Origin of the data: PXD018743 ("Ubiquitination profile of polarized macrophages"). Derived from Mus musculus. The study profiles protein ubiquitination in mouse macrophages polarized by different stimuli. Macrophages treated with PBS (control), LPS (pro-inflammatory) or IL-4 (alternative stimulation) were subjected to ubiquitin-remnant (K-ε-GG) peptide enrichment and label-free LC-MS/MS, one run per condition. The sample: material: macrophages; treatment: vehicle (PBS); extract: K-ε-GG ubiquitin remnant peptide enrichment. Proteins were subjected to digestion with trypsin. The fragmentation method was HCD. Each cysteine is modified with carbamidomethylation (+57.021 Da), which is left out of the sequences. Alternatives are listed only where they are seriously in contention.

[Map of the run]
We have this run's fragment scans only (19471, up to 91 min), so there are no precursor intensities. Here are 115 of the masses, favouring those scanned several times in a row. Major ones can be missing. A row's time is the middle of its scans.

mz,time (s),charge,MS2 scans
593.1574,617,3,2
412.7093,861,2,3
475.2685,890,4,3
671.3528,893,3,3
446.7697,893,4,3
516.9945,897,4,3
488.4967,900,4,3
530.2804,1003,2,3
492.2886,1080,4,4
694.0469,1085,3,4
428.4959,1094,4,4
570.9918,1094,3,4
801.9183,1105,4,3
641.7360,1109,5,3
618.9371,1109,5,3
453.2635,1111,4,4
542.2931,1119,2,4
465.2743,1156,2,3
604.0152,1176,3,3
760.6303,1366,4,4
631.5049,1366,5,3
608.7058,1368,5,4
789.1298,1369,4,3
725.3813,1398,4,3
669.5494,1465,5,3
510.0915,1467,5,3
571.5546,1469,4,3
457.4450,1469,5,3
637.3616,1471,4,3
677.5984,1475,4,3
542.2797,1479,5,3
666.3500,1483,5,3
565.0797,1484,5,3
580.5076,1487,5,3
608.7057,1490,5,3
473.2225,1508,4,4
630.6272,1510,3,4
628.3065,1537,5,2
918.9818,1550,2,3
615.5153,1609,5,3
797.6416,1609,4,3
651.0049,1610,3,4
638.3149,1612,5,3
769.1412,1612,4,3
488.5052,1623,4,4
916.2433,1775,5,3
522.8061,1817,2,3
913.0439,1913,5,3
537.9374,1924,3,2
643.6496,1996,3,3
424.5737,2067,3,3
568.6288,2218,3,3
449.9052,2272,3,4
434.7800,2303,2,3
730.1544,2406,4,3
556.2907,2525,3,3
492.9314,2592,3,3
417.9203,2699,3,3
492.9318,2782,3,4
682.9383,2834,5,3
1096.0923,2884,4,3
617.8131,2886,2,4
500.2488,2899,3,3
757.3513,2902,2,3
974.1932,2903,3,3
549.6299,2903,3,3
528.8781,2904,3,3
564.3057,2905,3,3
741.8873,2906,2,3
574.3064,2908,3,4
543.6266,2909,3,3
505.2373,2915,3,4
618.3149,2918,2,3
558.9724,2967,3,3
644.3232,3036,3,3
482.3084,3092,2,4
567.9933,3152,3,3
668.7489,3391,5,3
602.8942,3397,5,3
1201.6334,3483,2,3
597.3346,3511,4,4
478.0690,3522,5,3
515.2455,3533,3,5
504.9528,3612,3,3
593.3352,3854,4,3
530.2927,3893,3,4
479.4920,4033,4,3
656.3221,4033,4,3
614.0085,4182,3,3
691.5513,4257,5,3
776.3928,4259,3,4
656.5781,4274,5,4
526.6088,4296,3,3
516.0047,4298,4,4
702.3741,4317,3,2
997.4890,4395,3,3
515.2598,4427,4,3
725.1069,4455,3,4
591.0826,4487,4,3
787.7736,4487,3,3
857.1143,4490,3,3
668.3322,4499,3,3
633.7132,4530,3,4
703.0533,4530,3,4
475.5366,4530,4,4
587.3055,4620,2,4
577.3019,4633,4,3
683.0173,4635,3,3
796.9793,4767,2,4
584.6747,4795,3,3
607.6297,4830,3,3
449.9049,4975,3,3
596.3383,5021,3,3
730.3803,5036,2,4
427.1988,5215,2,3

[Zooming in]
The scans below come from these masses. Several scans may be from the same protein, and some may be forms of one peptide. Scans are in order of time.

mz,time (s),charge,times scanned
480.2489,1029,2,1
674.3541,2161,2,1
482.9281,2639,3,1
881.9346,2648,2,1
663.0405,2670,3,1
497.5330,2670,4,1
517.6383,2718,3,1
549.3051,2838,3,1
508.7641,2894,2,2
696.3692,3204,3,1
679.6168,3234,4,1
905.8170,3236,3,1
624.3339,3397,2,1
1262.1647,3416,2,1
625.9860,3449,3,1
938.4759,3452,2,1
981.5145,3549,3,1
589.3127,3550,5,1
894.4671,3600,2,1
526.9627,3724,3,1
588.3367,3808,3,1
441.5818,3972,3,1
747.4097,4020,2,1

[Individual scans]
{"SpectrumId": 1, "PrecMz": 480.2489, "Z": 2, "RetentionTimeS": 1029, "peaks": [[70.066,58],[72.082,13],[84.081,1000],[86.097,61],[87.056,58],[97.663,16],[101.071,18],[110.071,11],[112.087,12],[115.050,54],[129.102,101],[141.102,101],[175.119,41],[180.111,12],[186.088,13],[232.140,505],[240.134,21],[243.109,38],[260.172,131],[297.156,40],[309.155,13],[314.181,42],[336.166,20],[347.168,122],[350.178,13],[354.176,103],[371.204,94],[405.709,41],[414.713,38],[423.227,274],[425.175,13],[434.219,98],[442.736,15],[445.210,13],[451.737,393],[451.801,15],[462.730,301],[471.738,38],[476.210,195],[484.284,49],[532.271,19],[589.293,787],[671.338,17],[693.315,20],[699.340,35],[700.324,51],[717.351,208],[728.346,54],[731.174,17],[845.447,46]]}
Annotated peaks: 175.119: y(1), 232.140: y(2), 347.168: y(3), 476.210: y(4), 589.293: y(5), 717.351: y(6), 371.204: b(2), 484.284: b(3), 699.340: y(6)-H2O, 700.324: y(6)-NH3, 350.178: y(6)-H2O²⁺, 354.176: b(2)-NH3, 471.738: p-NH3²⁺, 86.097: imm. L/I, 101.071: imm. Q, 112.087: imm. R-NH3
Best candidate: K[GG]QLEDGR
Confidence: 0.99
Also possible: -
Protein: Polyubiquitin-C (Ubc, P0CG50) (or a close relative)

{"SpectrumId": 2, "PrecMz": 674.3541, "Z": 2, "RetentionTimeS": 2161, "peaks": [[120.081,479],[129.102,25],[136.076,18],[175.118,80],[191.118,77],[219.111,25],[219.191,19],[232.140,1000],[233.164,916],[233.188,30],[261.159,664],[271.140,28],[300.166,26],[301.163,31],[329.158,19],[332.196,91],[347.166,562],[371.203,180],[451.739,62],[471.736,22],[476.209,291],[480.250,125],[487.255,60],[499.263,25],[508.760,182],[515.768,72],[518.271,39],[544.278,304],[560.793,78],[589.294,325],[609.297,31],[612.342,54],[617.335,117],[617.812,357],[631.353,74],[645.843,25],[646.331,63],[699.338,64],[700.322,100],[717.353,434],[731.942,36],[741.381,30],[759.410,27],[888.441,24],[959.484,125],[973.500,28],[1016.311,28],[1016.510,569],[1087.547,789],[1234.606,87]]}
Compared with scan 1, the neutral mass is about 388.21 Da heavier. Recurring here: scan 1's y(1), y(2), y(3), y(4), y(5) and y(6). Shifted by that mass: that scan's b(2) to 759.410 (b(6) here).
Annotated peaks: 175.118: y(1), 232.140: y(2), 347.166: y(3), 476.209: y(4), 589.294: y(5), 717.353: y(6), 959.484: y(7), 480.250: y(7)²⁺, 1016.510: y(8), 508.760: y(8)²⁺, 1087.547: y(9), 544.278: y(9)²⁺, 1234.606: y(10), 617.812: y(10)²⁺, 261.159: b(2), 332.196: b(3), 631.353: b(5), 759.410: b(6), 329.158: y(3)-H2O, 699.338: y(6)-H2O, 700.322: y(6)-NH3, 471.736: y(7)-NH3²⁺, 609.297: y(10)-NH3²⁺, 371.203: b(4)-H2O, 233.164: a(2), 191.118: internal-FA-CO, 219.111: internal-FA, 300.166: internal-GK[GG], 499.263: internal-AGK[GG]Q, 518.271: internal-FAGK[GG], 120.081: imm. F
Best candidate: IFAGK[GG]QLEDGR
Confidence: 0.99
Also possible: -
Protein: Polyubiquitin-C (Ubc, P0CG50) (or a close relative)

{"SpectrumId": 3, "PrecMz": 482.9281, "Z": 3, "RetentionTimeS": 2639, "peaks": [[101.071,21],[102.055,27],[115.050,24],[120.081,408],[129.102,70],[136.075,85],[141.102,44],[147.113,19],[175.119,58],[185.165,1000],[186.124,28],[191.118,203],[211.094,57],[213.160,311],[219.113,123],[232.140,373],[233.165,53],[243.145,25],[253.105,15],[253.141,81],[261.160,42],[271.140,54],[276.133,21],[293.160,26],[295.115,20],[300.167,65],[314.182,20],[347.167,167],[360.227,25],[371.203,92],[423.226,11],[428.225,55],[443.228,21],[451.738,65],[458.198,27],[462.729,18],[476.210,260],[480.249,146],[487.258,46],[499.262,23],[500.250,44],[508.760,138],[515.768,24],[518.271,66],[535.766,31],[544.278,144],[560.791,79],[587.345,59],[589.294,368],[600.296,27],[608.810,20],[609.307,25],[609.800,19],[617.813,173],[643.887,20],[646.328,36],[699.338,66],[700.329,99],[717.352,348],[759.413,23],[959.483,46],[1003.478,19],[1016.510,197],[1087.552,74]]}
Relative to scan 2, the neutral mass is about 99.07 Da heavier. Shared peaks include scan 2's y(6), y(7), y(7)²⁺, y(8), y(8)²⁺, y(9), y(9)²⁺ and y(10)²⁺. Shifted by that mass: that scan's b(2) to 360.227 (b(3) here).
Annotated peaks: 175.119: y(1), 232.140: y(2), 347.167: y(3), 476.210: y(4), 589.294: y(5), 717.352: y(6), 959.483: y(7), 480.249: y(7)²⁺, 1016.510: y(8), 508.760: y(8)²⁺, 1087.552: y(9), 544.278: y(9)²⁺, 617.813: y(10)²⁺, 213.160: b(2), 360.227: b(3), 458.198: y(4)-H2O, 699.338: y(6)-H2O, 700.329: y(6)-NH3, 500.250: y(8)-NH3²⁺, 535.766: y(9)-NH3²⁺, 608.810: y(10)-H2O²⁺, 185.165: a(2), 191.118: internal-FA-CO, 219.113: internal-FA, 233.165: internal-IF-CO, 261.160: internal-IF, 276.133: internal-FAG, 300.167: internal-GK[GG], 371.203: internal-K[GG]Q, 428.225: internal-GK[GG]Q, 499.262: internal-AGK[GG]Q, 518.271: internal-FAGK[GG], 101.071: imm. Q, 102.055: imm. E, 120.081: imm. F, 609.307: y(10)-H2O²⁺+i
Best candidate: VIFAGK[GG]QLEDGR
Confidence: 0.99
Also possible: -
Protein: a variant or close relative of Polyubiquitin-C (Ubc, P0CG50)

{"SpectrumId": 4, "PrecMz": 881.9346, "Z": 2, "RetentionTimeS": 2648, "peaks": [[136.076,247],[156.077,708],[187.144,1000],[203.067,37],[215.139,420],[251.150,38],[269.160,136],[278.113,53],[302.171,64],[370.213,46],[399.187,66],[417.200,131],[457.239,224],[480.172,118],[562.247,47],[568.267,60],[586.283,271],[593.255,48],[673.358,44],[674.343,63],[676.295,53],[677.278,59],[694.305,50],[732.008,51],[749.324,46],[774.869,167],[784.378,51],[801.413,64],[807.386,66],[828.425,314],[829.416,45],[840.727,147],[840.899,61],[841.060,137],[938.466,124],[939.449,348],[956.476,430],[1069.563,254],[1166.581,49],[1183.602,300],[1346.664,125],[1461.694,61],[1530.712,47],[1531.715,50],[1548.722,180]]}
Annotated peaks: 156.077: y(1), 269.160: y(2), 370.213: y(3), 457.239: y(4), 586.283: y(5), 828.425: y(6), 956.476: y(7), 1069.563: y(8), 1183.602: y(9), 1346.664: y(10), 1461.694: y(11), 1548.722: y(12), 774.869: y(12)²⁺, 215.139: b(2), 302.171: b(3), 417.200: b(4), 694.305: b(6), 807.386: b(7), 251.150: y(2)-H2O, 568.267: y(5)-H2O, 938.466: y(7)-H2O, 939.449: y(7)-NH3, 1166.581: y(9)-NH3, 1530.712: y(12)-H2O, 1531.715: y(12)-NH3, 399.187: b(4)-H2O, 562.247: b(5)-H2O, 676.295: b(6)-H2O, 677.278: b(6)-NH3, 187.144: a(2), 203.067: internal-SD, 278.113: internal-YN, 480.172: internal-SDYN, 136.076: imm. Y
Best candidate: TLSDYNIQK[GG]ESTLH
Confidence: 0.99
Also possible: -
Protein: Polyubiquitin-C (Ubc, P0CG50) (or a close relative)

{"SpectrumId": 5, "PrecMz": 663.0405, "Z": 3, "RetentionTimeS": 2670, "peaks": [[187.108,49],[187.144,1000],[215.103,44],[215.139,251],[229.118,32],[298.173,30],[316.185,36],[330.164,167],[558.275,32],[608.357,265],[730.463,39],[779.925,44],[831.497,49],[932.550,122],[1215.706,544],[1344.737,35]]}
Annotated peaks: 730.463: y(4), 831.497: y(5), 932.550: y(6), 1215.706: y(9), 608.357: y(9)²⁺, 1344.737: y(10), 779.925: y(12)²⁺, 215.139: b(2), 316.185: b(3), 298.173: b(3)-H2O, 187.144: a(2), 187.108: internal-SV, 215.103: internal-DV, 229.118: internal-LD, 330.164: internal-TLD
Best candidate: TITLDVEPSVTTK[GG]K[GG]VK
Confidence: 0.85
Also possible: -
Protein: Polyubiquitin-C (Ubc, P0CG50)

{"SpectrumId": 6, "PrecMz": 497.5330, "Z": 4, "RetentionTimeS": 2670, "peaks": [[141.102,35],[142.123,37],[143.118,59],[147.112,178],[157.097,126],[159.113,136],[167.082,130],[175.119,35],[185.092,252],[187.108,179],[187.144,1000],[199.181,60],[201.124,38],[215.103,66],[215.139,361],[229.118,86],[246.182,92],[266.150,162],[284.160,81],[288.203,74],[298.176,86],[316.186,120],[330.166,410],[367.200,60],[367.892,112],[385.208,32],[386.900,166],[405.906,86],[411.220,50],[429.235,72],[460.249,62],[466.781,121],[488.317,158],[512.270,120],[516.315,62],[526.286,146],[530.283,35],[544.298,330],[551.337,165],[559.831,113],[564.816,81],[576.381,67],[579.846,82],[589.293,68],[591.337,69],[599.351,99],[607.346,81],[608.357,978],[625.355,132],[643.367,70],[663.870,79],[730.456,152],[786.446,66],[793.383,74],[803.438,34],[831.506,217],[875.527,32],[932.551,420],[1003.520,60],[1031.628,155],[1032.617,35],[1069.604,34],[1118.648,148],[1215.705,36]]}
The same neutral mass as scan 5, at another charge and at about the same time. Shared peaks include that scan's b(2), b(3), y(4), y(5), y(6), y(9) and y(9)²⁺.
Annotated peaks: 147.112: y(1), 246.182: y(2), 488.317: y(3), 730.456: y(4), 831.506: y(5), 932.551: y(6), 466.781: y(6)²⁺, 1031.628: y(7), 516.315: y(7)²⁺, 1118.648: y(8), 559.831: y(8)²⁺, 1215.705: y(9), 608.357: y(9)²⁺, 405.906: y(9)³⁺, 215.139: b(2), 316.186: b(3), 544.298: b(5), 643.367: b(6), 599.351: y(9)-H2O²⁺, 663.870: y(10)-H2O²⁺, 298.176: b(3)-H2O, 526.286: b(5)-H2O, 625.355: b(6)-H2O, 187.144: a(2), 157.097: internal-PS-CO, 159.113: internal-SV-CO, 167.082: internal-PS-H2O, 185.092: internal-PS, 187.108: internal-SV, 201.124: internal-VT, 215.103: internal-DV, 229.118: internal-LD, 266.150: internal-PSV-H2O, 284.160: internal-PSV, 330.166: internal-TLD, 385.208: internal-PSVT, 429.235: internal-TLDV
Best candidate: TITLDVEPSVTTK[GG]K[GG]VK
Confidence: 0.90
Also possible: -
Protein: Polyubiquitin-C (Ubc, P0CG50)

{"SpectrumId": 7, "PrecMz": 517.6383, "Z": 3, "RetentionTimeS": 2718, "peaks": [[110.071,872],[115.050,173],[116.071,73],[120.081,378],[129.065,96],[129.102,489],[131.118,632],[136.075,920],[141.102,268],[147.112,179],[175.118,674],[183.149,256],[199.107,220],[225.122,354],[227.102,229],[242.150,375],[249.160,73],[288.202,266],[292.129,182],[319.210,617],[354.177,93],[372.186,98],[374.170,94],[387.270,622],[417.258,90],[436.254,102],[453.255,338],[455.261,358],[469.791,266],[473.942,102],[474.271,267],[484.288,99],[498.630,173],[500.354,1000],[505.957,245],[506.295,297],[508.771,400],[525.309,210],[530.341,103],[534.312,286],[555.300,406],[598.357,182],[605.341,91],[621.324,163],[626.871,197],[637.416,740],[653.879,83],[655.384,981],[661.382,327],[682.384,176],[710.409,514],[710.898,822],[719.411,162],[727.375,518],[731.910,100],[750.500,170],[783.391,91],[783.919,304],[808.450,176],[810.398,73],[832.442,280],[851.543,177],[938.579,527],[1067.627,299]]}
Annotated peaks: 175.118: y(1), 288.202: y(2), 387.270: y(3), 500.354: y(4), 637.416: y(5), 319.210: y(5)²⁺, 750.500: y(6), 851.543: y(7), 938.579: y(8), 469.791: y(8)²⁺, 1067.627: y(9), 534.312: y(9)²⁺, 655.384: y(10)²⁺, 719.411: y(11)²⁺, 242.150: b(2), 484.288: b(3), 525.309: y(9)-H2O²⁺, 710.409: y(11)-H2O²⁺, 710.898: y(11)-NH3²⁺, 225.122: b(2)-NH3, 783.391: b(6)-H2O, 354.177: internal-K[GG]E-H2O, 372.186: internal-K[GG]E, 110.071: imm. H
Best candidate: IQK[GG]ESTLHLVLR
Confidence: 0.99
Also possible: -
Protein: Polyubiquitin-C (Ubc, P0CG50) (or a close relative)

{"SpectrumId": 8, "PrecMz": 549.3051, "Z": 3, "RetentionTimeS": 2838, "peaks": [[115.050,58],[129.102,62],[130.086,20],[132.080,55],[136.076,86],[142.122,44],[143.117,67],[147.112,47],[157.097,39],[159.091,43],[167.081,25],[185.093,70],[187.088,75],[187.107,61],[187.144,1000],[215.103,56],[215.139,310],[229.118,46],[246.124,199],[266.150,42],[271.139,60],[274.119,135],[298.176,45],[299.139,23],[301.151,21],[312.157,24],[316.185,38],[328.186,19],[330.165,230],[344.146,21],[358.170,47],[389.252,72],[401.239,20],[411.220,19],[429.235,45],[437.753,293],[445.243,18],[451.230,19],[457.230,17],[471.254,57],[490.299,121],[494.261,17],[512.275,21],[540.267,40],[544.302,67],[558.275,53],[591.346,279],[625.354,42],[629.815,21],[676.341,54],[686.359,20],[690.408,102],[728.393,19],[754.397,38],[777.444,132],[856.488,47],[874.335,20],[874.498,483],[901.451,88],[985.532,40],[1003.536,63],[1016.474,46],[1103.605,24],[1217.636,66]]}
Relative to scan 5, the neutral mass is about 341.21 Da lighter. Recurring here: scan 5's b(2) and b(3). Shifted by that mass, divided by the ion's charge: scan 5's y(4) to 389.252 (y(2) here), y(5) to 490.299 (y(3) here), y(6) to 591.346 (y(4) here), y(9) to 874.498 (y(7) here), y(9)²⁺ to 437.753 (y(7)²⁺ here).
Annotated peaks: 147.112: y(1), 389.252: y(2), 490.299: y(3), 591.346: y(4), 690.408: y(5), 777.444: y(6), 874.498: y(7), 437.753: y(7)²⁺, 1003.536: y(8), 1217.636: y(10), 215.139: b(2), 316.185: b(3), 544.302: b(5), 129.102: y(1)-H2O, 130.086: y(1)-NH3, 856.488: y(7)-H2O, 429.235: y(7)-NH3²⁺, 985.532: y(8)-H2O, 298.176: b(3)-H2O, 625.354: b(6)-H2O, 754.397: b(7)-H2O, 187.144: a(2), 157.097: internal-PS-CO, 167.081: internal-PS-H2O, 185.093: internal-PS, 187.107: internal-SV, 215.103: internal-DV, 229.118: internal-LD, 312.157: internal-TLD-H2O, 328.186: internal-LDV, 330.165: internal-TLD, 344.146: internal-DVE, 445.243: internal-TTK[GG], 457.230: internal-LDVE, 728.393: internal-PSVTTK[GG]
Best candidate: TITLDVEPSVTTK[GG]K
Confidence: 0.99
Also possible: -
Protein: Polyubiquitin-C (Ubc, P0CG50)

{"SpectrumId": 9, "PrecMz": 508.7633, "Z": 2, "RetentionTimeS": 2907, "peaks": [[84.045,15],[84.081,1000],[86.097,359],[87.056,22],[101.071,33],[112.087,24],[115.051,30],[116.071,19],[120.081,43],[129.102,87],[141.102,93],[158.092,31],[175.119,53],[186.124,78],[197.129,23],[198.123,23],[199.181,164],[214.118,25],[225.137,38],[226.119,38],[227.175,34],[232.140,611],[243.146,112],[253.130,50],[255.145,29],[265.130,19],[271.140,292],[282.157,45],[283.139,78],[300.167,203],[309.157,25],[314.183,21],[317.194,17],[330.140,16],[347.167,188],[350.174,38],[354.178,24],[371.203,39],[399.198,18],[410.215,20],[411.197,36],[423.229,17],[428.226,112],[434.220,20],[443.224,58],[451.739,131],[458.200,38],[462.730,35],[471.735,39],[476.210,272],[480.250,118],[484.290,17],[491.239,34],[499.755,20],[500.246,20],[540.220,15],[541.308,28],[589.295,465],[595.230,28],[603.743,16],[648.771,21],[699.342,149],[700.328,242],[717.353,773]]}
Against scan 1, the neutral mass is about 57.03 Da heavier. Recurring here: that scan's y(1), y(2), y(3), y(4), y(5) and y(6). Moved by the same mass: scan 1's b(2) to 428.226 (b(3) here), b(3) to 541.308 (b(4) here).
Annotated peaks: 175.119: y(1), 232.140: y(2), 347.167: y(3), 476.210: y(4), 589.295: y(5), 717.353: y(6), 480.250: y(7)²⁺, 300.167: b(2), 428.226: b(3), 541.308: b(4), 158.092: y(1)-NH3, 330.140: y(3)-NH3, 458.200: y(4)-H2O, 699.342: y(6)-H2O, 700.328: y(6)-NH3, 350.174: y(6)-H2O²⁺, 471.735: y(7)-NH3²⁺, 282.157: b(2)-H2O, 283.139: b(2)-NH3, 410.215: b(3)-H2O, 411.197: b(3)-NH3, 499.755: p-H2O²⁺, 500.246: p-NH3²⁺, 371.203: internal-K[GG]Q, 484.290: internal-K[GG]QL, 84.045: imm. E-H2O, 86.097: imm. L/I, 101.071: imm. Q, 112.087: imm. R-NH3
Best candidate: GK[GG]QLEDGR
Confidence: 0.90
Also possible: -
Protein: Polyubiquitin-C (Ubc, P0CG50) (or a close relative)

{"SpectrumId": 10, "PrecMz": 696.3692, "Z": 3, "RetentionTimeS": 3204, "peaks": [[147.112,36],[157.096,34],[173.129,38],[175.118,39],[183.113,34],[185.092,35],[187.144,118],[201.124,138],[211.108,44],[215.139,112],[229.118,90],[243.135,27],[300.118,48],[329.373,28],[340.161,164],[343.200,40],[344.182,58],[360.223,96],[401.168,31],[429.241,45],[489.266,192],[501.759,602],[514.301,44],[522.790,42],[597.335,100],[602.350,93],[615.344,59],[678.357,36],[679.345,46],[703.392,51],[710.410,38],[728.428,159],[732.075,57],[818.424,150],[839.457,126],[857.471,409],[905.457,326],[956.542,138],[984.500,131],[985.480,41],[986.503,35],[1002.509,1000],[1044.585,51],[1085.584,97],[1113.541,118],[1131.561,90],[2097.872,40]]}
Annotated peaks: 147.112: y(1), 360.223: y(3), 489.266: y(4), 602.350: y(5), 703.392: y(6), 818.424: y(7), 905.457: y(8), 1002.509: y(9), 501.759: y(9)²⁺, 1131.561: y(10), 514.301: b(4), 615.344: b(5), 728.428: b(6), 857.471: b(7), 429.241: b(7)²⁺, 956.542: b(8), 1085.584: b(9), 343.200: y(3)-NH3, 984.500: y(9)-H2O, 985.480: y(9)-NH3, 1113.541: y(10)-H2O, 597.335: b(5)-H2O, 710.410: b(6)-H2O, 839.457: b(7)-H2O, 157.096: internal-PS-CO, 185.092: internal-PS, 187.144: internal-TI-CO, 201.124: internal-EV-CO, 211.108: internal-EV-H2O, 215.139: internal-TI, 229.118: internal-EV, 243.135: internal-LE, 300.118: internal-PSD, 344.182: internal-TLE, 401.168: internal-PSDT
Best candidate: GK[GG]TITLEVEPSDTIENVK
Confidence: 0.99
Also possible: -
Protein: Polyubiquitin-C (Ubc, P0CG50) (or a close relative)

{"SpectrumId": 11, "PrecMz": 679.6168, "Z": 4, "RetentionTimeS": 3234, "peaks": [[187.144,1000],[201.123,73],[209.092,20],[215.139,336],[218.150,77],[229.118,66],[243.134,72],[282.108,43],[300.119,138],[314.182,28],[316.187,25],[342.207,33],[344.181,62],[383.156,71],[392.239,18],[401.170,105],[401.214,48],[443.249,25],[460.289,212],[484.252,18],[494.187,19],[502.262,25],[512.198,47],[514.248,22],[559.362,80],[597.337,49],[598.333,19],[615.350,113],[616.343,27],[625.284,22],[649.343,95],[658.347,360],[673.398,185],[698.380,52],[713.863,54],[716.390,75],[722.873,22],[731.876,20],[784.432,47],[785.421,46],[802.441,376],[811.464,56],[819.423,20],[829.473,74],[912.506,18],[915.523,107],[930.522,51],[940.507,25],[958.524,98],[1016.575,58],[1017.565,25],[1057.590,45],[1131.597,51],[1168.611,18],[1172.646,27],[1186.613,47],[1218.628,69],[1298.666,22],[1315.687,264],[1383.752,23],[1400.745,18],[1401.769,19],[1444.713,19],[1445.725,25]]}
Annotated peaks: 218.150: y(2), 460.289: y(3), 559.362: y(4), 673.398: y(5), 802.441: y(6), 915.523: y(7), 1016.575: y(8), 1131.597: y(9), 1218.628: y(10), 1315.687: y(11), 658.347: y(11)²⁺, 1444.713: y(12), 722.873: y(12)²⁺, 215.139: b(2), 316.187: b(3), 615.350: b(5), 716.390: b(6), 829.473: b(7), 930.522: b(8), 1172.646: b(10), 1400.745: b(12), 201.123: y(2)-NH3, 784.432: y(6)-H2O, 785.421: y(6)-NH3, 1298.666: y(11)-NH3, 649.343: y(11)-H2O²⁺, 713.863: y(12)-H2O²⁺, 597.337: b(5)-H2O, 698.380: b(6)-H2O, 811.464: b(7)-H2O, 912.506: b(8)-H2O, 1383.752: b(12)-NH3, 187.144: a(2), 229.118: internal-EV, 243.134: internal-LE, 282.108: internal-PSD-H2O, 300.119: internal-PSD, 314.182: internal-K[GG]A, 344.181: internal-TLE, 401.170: internal-PSDT, 401.214: internal-TGK[GG], 443.249: internal-TLEV, 502.262: internal-TGK[GG]T, 514.248: internal-PSDTI, 1445.725: y(12)+i
Best candidate: TLTGK[GG]TITLEVEPSDTIENVK[GG]AK
Confidence: 0.90
Also possible: -
Protein: Polyubiquitin-C (Ubc, P0CG50) (or a close relative)

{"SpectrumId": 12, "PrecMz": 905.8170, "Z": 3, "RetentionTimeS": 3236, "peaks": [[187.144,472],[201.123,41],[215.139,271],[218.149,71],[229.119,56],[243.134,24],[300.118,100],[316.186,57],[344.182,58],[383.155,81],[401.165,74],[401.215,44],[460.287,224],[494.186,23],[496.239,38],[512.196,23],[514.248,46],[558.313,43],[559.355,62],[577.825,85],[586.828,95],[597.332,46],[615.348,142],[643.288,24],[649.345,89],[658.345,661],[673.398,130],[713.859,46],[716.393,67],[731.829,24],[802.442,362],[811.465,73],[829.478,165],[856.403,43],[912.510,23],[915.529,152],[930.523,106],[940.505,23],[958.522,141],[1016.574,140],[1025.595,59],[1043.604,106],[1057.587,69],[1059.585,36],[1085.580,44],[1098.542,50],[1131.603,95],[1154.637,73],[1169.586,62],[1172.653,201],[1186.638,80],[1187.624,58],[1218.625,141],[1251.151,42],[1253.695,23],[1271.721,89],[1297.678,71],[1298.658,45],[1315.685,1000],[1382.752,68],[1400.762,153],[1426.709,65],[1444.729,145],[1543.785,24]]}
Same neutral mass as scan 11, in a different charge state and at about the same time. Recurring here: that scan's y(6), y(7), y(8), y(9), y(10), y(11), y(11)²⁺ and y(12).
Annotated peaks: 218.149: y(2), 460.287: y(3), 559.355: y(4), 673.398: y(5), 802.442: y(6), 915.529: y(7), 1016.574: y(8), 1131.603: y(9), 1218.625: y(10), 1315.685: y(11), 658.345: y(11)²⁺, 1444.729: y(12), 1543.785: y(13), 1251.151: y(21)²⁺, 215.139: b(2), 316.186: b(3), 615.348: b(5), 716.393: b(6), 829.478: b(7), 930.523: b(8), 1043.604: b(9), 1172.653: b(10), 586.828: b(10)²⁺, 1271.721: b(11), 1400.762: b(12), 201.123: y(2)-NH3, 1297.678: y(11)-H2O, 1298.658: y(11)-NH3, 649.345: y(11)-H2O²⁺, 1426.709: y(12)-H2O, 713.859: y(12)-H2O²⁺, 597.332: b(5)-H2O, 811.465: b(7)-H2O, 912.510: b(8)-H2O, 1025.595: b(9)-H2O, 1154.637: b(10)-H2O, 577.825: b(10)-H2O²⁺, 1253.695: b(11)-H2O, 1382.752: b(12)-H2O, 187.144: a(2), 229.119: internal-EV, 243.134: internal-LE, 300.118: internal-PSD, 344.182: internal-TLE, 401.165: internal-PSDT, 401.215: internal-TGK[GG], 514.248: internal-PSDTI, 643.288: internal-PSDTIE
Best candidate: TLTGK[GG]TITLEVEPSDTIENVK[GG]AK
Confidence: 0.85
Also possible: -
Protein: Polyubiquitin-C (Ubc, P0CG50) (or a close relative)

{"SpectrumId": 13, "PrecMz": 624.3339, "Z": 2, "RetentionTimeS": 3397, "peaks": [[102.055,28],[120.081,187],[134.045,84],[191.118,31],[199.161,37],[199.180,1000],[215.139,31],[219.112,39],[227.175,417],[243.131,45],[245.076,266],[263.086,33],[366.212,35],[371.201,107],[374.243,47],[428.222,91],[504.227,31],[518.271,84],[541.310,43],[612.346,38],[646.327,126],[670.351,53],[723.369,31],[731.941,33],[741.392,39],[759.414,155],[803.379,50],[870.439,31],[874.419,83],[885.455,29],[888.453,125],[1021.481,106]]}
Annotated peaks: 134.045: y(1), 263.086: y(2), 504.227: y(4), 803.379: y(6), 874.419: y(7), 1021.481: y(8), 227.175: b(2), 374.243: b(3), 245.076: y(2)-H2O, 199.180: a(2), 191.118: internal-FA-CO, 215.139: internal-LE-CO, 219.112: internal-FA, 243.131: internal-LE, 371.201: internal-K[GG]Q, 428.222: internal-GK[GG]Q, 518.271: internal-FAGK[GG], 541.310: internal-GK[GG]QL, 102.055: imm. E, 120.081: imm. F
Best candidate: LIFAGK[GG]QLED
Confidence: 0.99
Also possible: -
Protein: Polyubiquitin-C (Ubc, P0CG50) (or a close relative)

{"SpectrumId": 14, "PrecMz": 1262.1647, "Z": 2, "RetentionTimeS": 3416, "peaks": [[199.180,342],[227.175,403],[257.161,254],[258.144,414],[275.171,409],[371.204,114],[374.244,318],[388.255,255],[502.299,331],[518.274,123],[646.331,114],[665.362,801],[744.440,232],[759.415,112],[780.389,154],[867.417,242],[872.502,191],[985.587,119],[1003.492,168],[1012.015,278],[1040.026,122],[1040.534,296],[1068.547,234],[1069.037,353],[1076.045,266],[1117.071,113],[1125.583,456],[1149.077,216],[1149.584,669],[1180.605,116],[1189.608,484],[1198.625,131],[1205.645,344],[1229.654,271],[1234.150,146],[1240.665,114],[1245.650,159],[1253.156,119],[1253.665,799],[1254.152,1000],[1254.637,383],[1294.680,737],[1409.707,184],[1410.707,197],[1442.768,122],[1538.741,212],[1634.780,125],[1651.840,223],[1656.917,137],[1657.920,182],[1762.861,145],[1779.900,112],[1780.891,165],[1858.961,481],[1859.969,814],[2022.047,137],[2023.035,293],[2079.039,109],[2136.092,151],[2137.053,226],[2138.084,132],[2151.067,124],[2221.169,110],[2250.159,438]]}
Relative to scan 13, this peptide measures about 1275.66 Da heavier. The peaks in common include that scan's b(2) and b(3). Moved by the same mass: that scan's y(1) to 1409.707 (y(12) here), y(2) to 1538.741 (y(13) here), y(4) to 1779.900 (y(15) here), y(6) to 2079.039 (y(17) here).
Annotated peaks: 275.171: y(2), 388.255: y(3), 665.362: y(5), 780.389: y(6), 867.417: y(7), 1294.680: y(11), 1409.707: y(12), 1538.741: y(13), 1651.840: y(14), 1779.900: y(15), 2079.039: y(17), 1040.026: y(17)²⁺, 1149.077: y(19)²⁺, 1205.645: y(20)²⁺, 227.175: b(2), 374.244: b(3), 502.299: b(5), 744.440: b(6), 872.502: b(7), 985.587: b(8), 1229.654: b(10), 1442.768: b(12), 1656.917: b(14), 1858.961: b(16), 2022.047: b(17), 2136.092: b(18), 1068.547: b(18)²⁺, 257.161: y(2)-H2O, 258.144: y(2)-NH3, 1634.780: y(14)-NH3, 1762.861: y(15)-NH3, 1180.605: b(20)-NH3²⁺, 199.180: a(2), 1253.156: p-H2O²⁺, 1253.665: p-NH3²⁺, 371.204: internal-K[GG]Q, 518.274: internal-FAGK[GG], 1040.534: y(17)²⁺+i, 1410.707: y(12)+i, 1657.920: b(14)+i, 1780.891: y(15)+i, 1859.969: b(16)+i, 2023.035: b(17)+i
Best candidate: LIFAGK[GG]QLEDGRTLSDYNIQK
Confidence: 0.99
Also possible: -
Protein: Polyubiquitin-C (Ubc, P0CG50) (or a close relative)

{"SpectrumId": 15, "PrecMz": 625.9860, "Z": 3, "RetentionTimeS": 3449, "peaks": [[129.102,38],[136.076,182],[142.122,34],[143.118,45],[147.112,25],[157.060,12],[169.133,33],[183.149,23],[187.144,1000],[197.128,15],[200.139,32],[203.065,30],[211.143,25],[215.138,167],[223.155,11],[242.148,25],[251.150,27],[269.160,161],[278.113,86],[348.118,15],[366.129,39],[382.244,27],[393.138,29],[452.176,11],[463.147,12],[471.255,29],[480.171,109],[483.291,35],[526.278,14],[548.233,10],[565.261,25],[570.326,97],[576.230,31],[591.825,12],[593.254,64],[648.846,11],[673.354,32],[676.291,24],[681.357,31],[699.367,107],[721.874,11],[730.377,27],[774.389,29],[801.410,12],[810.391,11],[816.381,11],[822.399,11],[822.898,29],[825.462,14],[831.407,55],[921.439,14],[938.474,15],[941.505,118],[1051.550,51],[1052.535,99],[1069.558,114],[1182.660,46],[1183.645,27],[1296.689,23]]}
Compared with scan 4, this peptide measures about 113.08 Da heavier. The peaks in common include scan 4's b(2). Moved by the same mass: scan 4's y(1) to 269.160 (y(2) here), y(2) to 382.244 (y(3) here), y(3) to 483.291 (y(4) here), y(4) to 570.326 (y(5) here), y(5) to 699.367 (y(6) here).
Annotated peaks: 269.160: y(2), 382.244: y(3), 483.291: y(4), 242.148: y(4)²⁺, 570.326: y(5), 699.367: y(6), 941.505: y(7), 471.255: y(7)²⁺, 1069.558: y(8), 591.825: y(9)²⁺, 1296.689: y(10), 648.846: y(10)²⁺, 730.377: y(11)²⁺, 831.407: y(13)²⁺, 215.138: b(2), 251.150: y(2)-H2O, 681.357: y(6)-H2O, 1051.550: y(8)-H2O, 1052.535: y(8)-NH3, 526.278: y(8)-H2O²⁺, 822.399: y(13)-H2O²⁺, 822.898: y(13)-NH3²⁺, 197.128: b(2)-H2O, 676.291: b(6)-H2O, 187.144: a(2), 938.474: p²⁺, 203.065: internal-SD, 278.113: internal-YN, 348.118: internal-SDY-H2O, 366.129: internal-SDY, 393.138: internal-DYN, 480.171: internal-SDYN, 136.076: imm. Y
Best candidate: TLSDYNIQK[GG]ESTLHL
Confidence: 0.99
Also possible: -
Protein: Polyubiquitin-C (Ubc, P0CG50) (or a close relative)

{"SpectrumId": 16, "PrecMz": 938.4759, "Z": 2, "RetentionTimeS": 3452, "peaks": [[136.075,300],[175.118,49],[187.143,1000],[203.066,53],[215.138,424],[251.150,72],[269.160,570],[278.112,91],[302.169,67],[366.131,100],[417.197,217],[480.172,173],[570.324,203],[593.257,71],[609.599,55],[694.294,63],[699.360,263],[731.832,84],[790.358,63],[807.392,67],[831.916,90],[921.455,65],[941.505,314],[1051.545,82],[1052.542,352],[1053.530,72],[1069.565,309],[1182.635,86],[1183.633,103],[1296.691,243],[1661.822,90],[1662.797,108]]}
The same neutral mass as scan 15, at another charge and at about the same time. Shared peaks include scan 15's b(2), y(2), y(5), y(6), y(7), y(8) and y(10).
Annotated peaks: 269.160: y(2), 570.324: y(5), 699.360: y(6), 941.505: y(7), 1069.565: y(8), 1182.635: y(9), 1296.691: y(10), 1661.822: y(13), 215.138: b(2), 302.169: b(3), 417.197: b(4), 694.294: b(6), 807.392: b(7), 251.150: y(2)-H2O, 1051.545: y(8)-H2O, 1052.542: y(8)-NH3, 790.358: b(7)-NH3, 187.143: a(2), 203.066: internal-SD, 278.112: internal-YN, 366.131: internal-SDY, 480.172: internal-SDYN, 136.075: imm. Y, 1183.633: y(9)+i
Best candidate: TLSDYNIQK[GG]ESTLHL
Confidence: 0.99
Also possible: -
Protein: Polyubiquitin-C (Ubc, P0CG50) (or a close relative)

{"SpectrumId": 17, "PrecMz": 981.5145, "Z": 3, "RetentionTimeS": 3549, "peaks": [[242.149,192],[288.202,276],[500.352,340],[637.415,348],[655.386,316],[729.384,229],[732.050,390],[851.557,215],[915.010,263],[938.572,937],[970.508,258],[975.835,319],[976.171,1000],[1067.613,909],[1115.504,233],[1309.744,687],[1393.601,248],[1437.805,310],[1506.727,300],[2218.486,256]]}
Relative to scan 7, the neutral mass is about 1391.63 Da heavier. Recurring here: that scan's y(2), y(4), y(5), y(8), y(9) and y(10)²⁺.
Annotated peaks: 288.202: y(2), 500.352: y(4), 637.415: y(5), 938.572: y(8), 1067.613: y(9), 1309.744: y(10), 655.386: y(10)²⁺, 1437.805: y(11), 242.149: b(2), 975.835: p-NH3³⁺, 976.171: p-NH3³⁺+i
Best candidate: QLEDGRTLSDYNIQK[GG]ESTLHLVLR
Confidence: 0.90
Also possible: -
Protein: Polyubiquitin-C (Ubc, P0CG50) (or a close relative)

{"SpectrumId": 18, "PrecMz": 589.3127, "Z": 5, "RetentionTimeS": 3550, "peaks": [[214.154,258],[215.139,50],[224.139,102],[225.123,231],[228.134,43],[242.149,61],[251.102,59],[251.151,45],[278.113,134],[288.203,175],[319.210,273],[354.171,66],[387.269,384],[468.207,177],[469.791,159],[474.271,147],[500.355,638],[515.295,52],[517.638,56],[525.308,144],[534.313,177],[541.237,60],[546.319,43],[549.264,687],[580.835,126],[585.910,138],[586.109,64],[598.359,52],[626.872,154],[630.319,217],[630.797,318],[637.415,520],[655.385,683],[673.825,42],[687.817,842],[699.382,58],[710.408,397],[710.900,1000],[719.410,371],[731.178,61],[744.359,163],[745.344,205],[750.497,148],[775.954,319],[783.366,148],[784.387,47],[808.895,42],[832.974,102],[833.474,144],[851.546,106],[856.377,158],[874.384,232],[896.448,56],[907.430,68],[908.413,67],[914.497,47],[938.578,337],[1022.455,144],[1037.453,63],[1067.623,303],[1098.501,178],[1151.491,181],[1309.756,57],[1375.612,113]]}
Same neutral mass as scan 17, in a different charge state and at about the same time. Recurring here: scan 17's b(2), y(2), y(4), y(5), y(8), y(9), y(10) and y(10)²⁺.
Annotated peaks: 288.203: y(2), 387.269: y(3), 500.355: y(4), 637.415: y(5), 319.210: y(5)²⁺, 750.497: y(6), 851.546: y(7), 938.578: y(8), 469.791: y(8)²⁺, 1067.623: y(9), 534.313: y(9)²⁺, 1309.756: y(10), 655.385: y(10)²⁺, 719.410: y(11)²⁺, 775.954: y(12)²⁺, 517.638: y(12)³⁺, 832.974: y(13)²⁺, 242.149: b(2), 525.308: y(9)-H2O²⁺, 710.408: y(11)-H2O²⁺, 710.900: y(11)-NH3²⁺, 224.139: b(2)-H2O, 225.123: b(2)-NH3, 468.207: b(4)-H2O, 783.366: b(7)-NH3, 896.448: b(8)-NH3, 1098.501: b(10)-NH3, 549.264: b(10)-H2O²⁺, 630.797: b(11)-H2O²⁺, 1375.612: b(12)-NH3, 687.817: b(12)-H2O²⁺, 744.359: b(13)-H2O²⁺, 214.154: a(2), 585.910: p-NH3⁵⁺, 215.139: internal-TL, 228.134: internal-NI, 251.151: internal-LH, 278.113: internal-YN, 586.109: p-NH3⁵⁺+i, 833.474: y(13)²⁺+i
Best candidate: QLEDGRTLSDYNIQK[GG]ESTLHLVLR
Confidence: 0.99
Also possible: -
Protein: Polyubiquitin-C (Ubc, P0CG50) (or a close relative)

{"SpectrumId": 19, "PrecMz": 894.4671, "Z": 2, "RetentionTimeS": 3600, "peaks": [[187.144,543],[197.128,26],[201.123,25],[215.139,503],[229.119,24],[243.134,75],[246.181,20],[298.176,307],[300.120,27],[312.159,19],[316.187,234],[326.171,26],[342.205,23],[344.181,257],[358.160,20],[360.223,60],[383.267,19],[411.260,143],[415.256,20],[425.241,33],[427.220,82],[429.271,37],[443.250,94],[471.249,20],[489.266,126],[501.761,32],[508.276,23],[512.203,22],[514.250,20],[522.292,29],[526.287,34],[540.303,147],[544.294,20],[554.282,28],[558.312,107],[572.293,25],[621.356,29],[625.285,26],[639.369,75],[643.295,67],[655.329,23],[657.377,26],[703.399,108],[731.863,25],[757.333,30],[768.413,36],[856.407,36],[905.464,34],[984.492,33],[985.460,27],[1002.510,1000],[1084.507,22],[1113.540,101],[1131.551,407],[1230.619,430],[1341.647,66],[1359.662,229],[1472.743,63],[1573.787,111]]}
Relative to scan 10, this peptide measures about 299.17 Da lighter. Shared peaks include scan 10's y(3), y(4), y(6), y(8), y(9), y(9)²⁺ and y(10). Moved by the same mass: that scan's b(4) to 215.139 (b(2) here), b(5) to 316.187 (b(3) here), b(6) to 429.271 (b(4) here), b(7) to 558.312 (b(5) here), b(8) to 657.377 (b(6) here).
Annotated peaks: 246.181: y(2), 360.223: y(3), 489.266: y(4), 703.399: y(6), 905.464: y(8), 1002.510: y(9), 501.761: y(9)²⁺, 1131.551: y(10), 1230.619: y(11), 1359.662: y(12), 1472.743: y(13), 1573.787: y(14), 215.139: b(2), 316.187: b(3), 429.271: b(4), 558.312: b(5), 657.377: b(6), 984.492: y(9)-H2O, 1113.540: y(10)-H2O, 1341.647: y(12)-H2O, 197.128: b(2)-H2O, 298.176: b(3)-H2O, 411.260: b(4)-H2O, 540.303: b(5)-H2O, 639.369: b(6)-H2O, 768.413: b(7)-H2O, 187.144: a(2), 201.123: internal-EV-CO, 229.119: internal-EV, 243.134: internal-LE, 300.120: internal-PSD, 326.171: internal-VEP, 344.181: internal-TLE, 358.160: internal-EVE, 443.250: internal-TLEV, 514.250: internal-PSDTI, 643.295: internal-PSDTIE
Best candidate: TITLEVEPSDTIENVK
Confidence: 0.99
Also possible: -
Protein: Polyubiquitin-C (Ubc, P0CG50) (or a close relative)

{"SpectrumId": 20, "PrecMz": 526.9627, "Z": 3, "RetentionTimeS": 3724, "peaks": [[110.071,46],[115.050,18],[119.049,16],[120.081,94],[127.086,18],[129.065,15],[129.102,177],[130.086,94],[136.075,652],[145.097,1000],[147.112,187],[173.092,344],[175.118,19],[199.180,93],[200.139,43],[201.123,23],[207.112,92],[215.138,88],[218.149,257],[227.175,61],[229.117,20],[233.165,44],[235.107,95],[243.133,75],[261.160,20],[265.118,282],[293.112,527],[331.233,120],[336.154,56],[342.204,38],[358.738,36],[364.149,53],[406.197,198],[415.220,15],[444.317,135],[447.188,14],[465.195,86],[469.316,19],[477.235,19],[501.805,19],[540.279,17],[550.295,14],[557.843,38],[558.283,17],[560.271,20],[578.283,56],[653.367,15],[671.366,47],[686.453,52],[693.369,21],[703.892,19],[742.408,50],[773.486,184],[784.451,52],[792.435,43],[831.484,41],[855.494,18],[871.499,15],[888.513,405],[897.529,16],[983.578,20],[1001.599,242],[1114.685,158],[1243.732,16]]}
Annotated peaks: 147.112: y(1), 218.149: y(2), 331.233: y(3), 444.317: y(4), 686.453: y(5), 773.486: y(6), 888.513: y(7), 1001.599: y(8), 1114.685: y(9), 557.843: y(9)²⁺, 1243.732: y(10), 703.892: y(11)²⁺, 173.092: b(2), 336.154: b(3), 465.195: b(4), 578.283: b(5), 129.102: y(1)-H2O, 130.086: y(1)-NH3, 200.139: y(2)-H2O, 201.123: y(2)-NH3, 983.578: y(8)-H2O, 447.188: b(4)-H2O, 560.271: b(5)-H2O, 145.097: a(2), 199.180: internal-LL-CO, 207.112: internal-AY-CO, 215.138: internal-EL-CO, 227.175: internal-LL, 229.117: internal-LD, 235.107: internal-AY, 243.133: internal-EL, 265.118: internal-YE-CO, 293.112: internal-YE, 342.204: internal-LLD, 364.149: internal-AYE, 406.197: internal-YEL, 469.316: internal-K[GG]LL, 477.235: internal-AYEL, 558.283: internal-LDSK[GG], 136.075: imm. Y
Best candidate: TAYELLDSK[GG]LLAK
Confidence: 0.99
Also possible: -
Protein: Protein fem-1 homolog A-A (Fem1aa, Q9Z2G1) (or a close relative)

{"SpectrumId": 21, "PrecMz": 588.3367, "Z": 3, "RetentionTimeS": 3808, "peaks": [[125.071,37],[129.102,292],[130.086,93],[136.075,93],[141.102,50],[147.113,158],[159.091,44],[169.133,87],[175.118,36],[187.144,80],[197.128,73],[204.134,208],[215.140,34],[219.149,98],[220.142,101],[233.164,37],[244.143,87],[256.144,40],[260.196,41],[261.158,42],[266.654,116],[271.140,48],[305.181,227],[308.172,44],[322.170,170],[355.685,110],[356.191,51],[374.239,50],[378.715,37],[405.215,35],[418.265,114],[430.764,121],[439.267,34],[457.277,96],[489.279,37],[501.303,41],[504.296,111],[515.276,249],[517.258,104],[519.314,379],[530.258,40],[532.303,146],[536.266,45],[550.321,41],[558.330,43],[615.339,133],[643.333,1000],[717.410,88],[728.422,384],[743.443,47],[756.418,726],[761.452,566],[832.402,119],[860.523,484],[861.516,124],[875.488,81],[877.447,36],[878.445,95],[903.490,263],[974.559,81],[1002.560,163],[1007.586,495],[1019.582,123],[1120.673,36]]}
Annotated peaks: 147.113: y(1), 204.134: y(2), 305.181: y(3), 418.265: y(4), 519.314: y(5), 761.452: y(6), 860.523: y(7), 430.764: y(7)²⁺, 1007.586: y(8), 504.296: y(8)²⁺, 1120.673: y(9), 515.276: b(5), 643.333: b(6), 322.170: b(6)²⁺, 756.418: b(7), 378.715: b(7)²⁺, 903.490: b(8), 1002.560: b(9), 129.102: y(1)-H2O, 130.086: y(1)-NH3, 501.303: y(5)-H2O, 743.443: y(6)-H2O, 615.339: a(6), 728.422: a(7), 875.488: a(8), 974.559: a(9), 187.144: internal-TL-CO, 197.128: internal-TL-H2O, 215.140: internal-TL, 233.164: internal-IF-CO, 261.158: internal-IF, 439.267: internal-K[GG]TL-H2O, 457.277: internal-K[GG]TL, 489.279: internal-FVK[GG]
Best candidate: LRGGMQIFVK[GG]TLTGK
Confidence: 0.99
Also possible: -
Protein: Polyubiquitin-C (Ubc, P0CG50) (or a close relative)

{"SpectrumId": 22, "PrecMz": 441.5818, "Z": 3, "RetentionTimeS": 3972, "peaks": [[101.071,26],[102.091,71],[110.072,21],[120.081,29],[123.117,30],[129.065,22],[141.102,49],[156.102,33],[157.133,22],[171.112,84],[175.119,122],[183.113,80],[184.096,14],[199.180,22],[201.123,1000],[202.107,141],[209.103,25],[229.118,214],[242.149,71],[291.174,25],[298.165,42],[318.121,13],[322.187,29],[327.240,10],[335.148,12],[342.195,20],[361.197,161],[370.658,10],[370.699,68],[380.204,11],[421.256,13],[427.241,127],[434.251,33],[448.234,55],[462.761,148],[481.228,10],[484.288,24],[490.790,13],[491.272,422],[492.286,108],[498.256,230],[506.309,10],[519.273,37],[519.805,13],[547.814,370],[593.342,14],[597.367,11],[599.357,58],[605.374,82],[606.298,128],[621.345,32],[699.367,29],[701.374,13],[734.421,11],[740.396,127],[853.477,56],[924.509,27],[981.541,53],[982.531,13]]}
Annotated peaks: 175.119: y(1), 361.197: y(2), 498.256: y(3), 740.396: y(4), 370.699: y(4)²⁺, 853.477: y(5), 427.241: y(5)²⁺, 924.509: y(6), 462.761: y(6)²⁺, 981.541: y(7), 491.272: y(7)²⁺, 547.814: y(8)²⁺, 229.118: b(2), 481.228: y(3)-NH3, 201.123: a(2), 101.071: internal-GA-CO, 129.065: internal-GA, 171.112: internal-LG, 242.149: internal-LGA, 380.204: internal-K[GG]H, 484.288: internal-GALK[GG], 110.072: imm. H
Best candidate: DLLGALK[GG]HWR
Confidence: 0.99
Also possible: -
Protein: Protein fem-1 homolog A-A (Fem1aa, Q9Z2G1) (or a close relative)

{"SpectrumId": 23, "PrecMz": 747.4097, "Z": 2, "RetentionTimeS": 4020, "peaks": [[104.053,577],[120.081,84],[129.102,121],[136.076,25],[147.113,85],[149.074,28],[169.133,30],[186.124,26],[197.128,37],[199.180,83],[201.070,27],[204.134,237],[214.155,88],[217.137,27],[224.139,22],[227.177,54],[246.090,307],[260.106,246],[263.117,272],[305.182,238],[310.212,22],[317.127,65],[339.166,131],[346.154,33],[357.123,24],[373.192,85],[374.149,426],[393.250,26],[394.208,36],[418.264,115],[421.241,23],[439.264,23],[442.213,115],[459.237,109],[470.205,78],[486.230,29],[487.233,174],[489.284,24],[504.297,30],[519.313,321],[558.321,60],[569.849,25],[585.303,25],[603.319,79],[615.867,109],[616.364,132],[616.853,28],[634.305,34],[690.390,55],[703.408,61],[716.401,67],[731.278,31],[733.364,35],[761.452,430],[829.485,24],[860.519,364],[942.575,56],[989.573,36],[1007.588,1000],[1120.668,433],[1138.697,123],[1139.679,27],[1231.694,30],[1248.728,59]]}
Against scan 21, this peptide measures about 269.18 Da lighter. Shared peaks include that scan's y(3), y(4), y(5), y(6), y(7), y(8), y(8)²⁺ and y(9). Shifted by that mass: that scan's b(5) to 246.090 (b(3) here), b(6) to 374.149 (b(4) here), b(7) to 487.233 (b(5) here), b(8) to 634.305 (b(6) here), b(9) to 733.364 (b(7) here).
Annotated peaks: 147.113: y(1), 204.134: y(2), 305.182: y(3), 418.264: y(4), 519.313: y(5), 761.452: y(6), 860.519: y(7), 1007.588: y(8), 504.297: y(8)²⁺, 1120.668: y(9), 1248.728: y(10), 690.390: y(11)²⁺, 246.090: b(3), 374.149: b(4), 487.233: b(5), 634.305: b(6), 733.364: b(7), 129.102: y(1)-H2O, 186.124: y(2)-H2O, 989.573: y(8)-H2O, 1231.694: y(10)-NH3, 615.867: y(10)-H2O²⁺, 357.123: b(4)-NH3, 470.205: b(5)-NH3, 346.154: a(4), 459.237: a(5), 260.106: internal-MQ, 317.127: internal-GMQ, 373.192: internal-MQI, 489.284: internal-FVK[GG], 558.321: internal-K[GG]TLT, 104.053: imm. M, 120.081: imm. F, 616.364: y(10)-H2O²⁺+i
Best candidate: GGMQIFVK[GG]TLTGK
Confidence: 0.99
Also possible: -
Protein: Polyubiquitin-C (Ubc, P0CG50) (or a close relative)

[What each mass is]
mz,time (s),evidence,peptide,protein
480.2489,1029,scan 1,K[GG]QLEDGR,Ubc (or a close relative)
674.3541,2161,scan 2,IFAGK[GG]QLEDGR,Ubc (or a close relative)
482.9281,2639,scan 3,VIFAGK[GG]QLEDGR,a variant or close relative of Ubc
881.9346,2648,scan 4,TLSDYNIQK[GG]ESTLH,Ubc (or a close relative)
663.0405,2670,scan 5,TITLDVEPSVTTK[GG]K[GG]VK,Ubc
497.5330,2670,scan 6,TITLDVEPSVTTK[GG]K[GG]VK,Ubc
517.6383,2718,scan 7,IQK[GG]ESTLHLVLR,Ubc (or a close relative)
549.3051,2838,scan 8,TITLDVEPSVTTK[GG]K,Ubc
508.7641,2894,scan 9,GK[GG]QLEDGR,Ubc (or a close relative)
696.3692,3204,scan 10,GK[GG]TITLEVEPSDTIENVK,Ubc (or a close relative)
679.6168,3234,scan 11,TLTGK[GG]TITLEVEPSDTIENVK[GG]AK,Ubc (or a close relative)
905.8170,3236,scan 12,TLTGK[GG]TITLEVEPSDTIENVK[GG]AK,Ubc (or a close relative)
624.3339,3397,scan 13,LIFAGK[GG]QLED,Ubc (or a close relative)
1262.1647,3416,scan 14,LIFAGK[GG]QLEDGRTLSDYNIQK,Ubc (or a close relative)
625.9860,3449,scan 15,TLSDYNIQK[GG]ESTLHL,Ubc (or a close relative)
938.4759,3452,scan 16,TLSDYNIQK[GG]ESTLHL,Ubc (or a close relative)
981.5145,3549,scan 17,QLEDGRTLSDYNIQK[GG]ESTLHLVLR,Ubc (or a close relative)
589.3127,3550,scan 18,QLEDGRTLSDYNIQK[GG]ESTLHLVLR,Ubc (or a close relative)
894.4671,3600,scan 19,TITLEVEPSDTIENVK,Ubc (or a close relative)
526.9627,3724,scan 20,TAYELLDSK[GG]LLAK,Fem1aa (or a close relative)
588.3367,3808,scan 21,LRGGMQIFVK[GG]TLTGK,Ubc (or a close relative)
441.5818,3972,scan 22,DLLGALK[GG]HWR,Fem1aa (or a close relative)
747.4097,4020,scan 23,GGMQIFVK[GG]TLTGK,Ubc (or a close relative)

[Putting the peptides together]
- Scans 1, 2, 3, 4, 5, 6, 7, 8, 9, 10, 11, 12, 13, 14, 15, 16, 17, 18, 19, 21 and 23: 17 peptides of Polyubiquitin-C (Ubc, P0CG50) or of its close relatives.
- Scans 20 and 22: 2 peptides of Protein fem-1 homolog A-A (Fem1aa, Q9Z2G1). These scans cover residues 299-308 and 601-613 of its 654 residues. Each could also come from a close relative.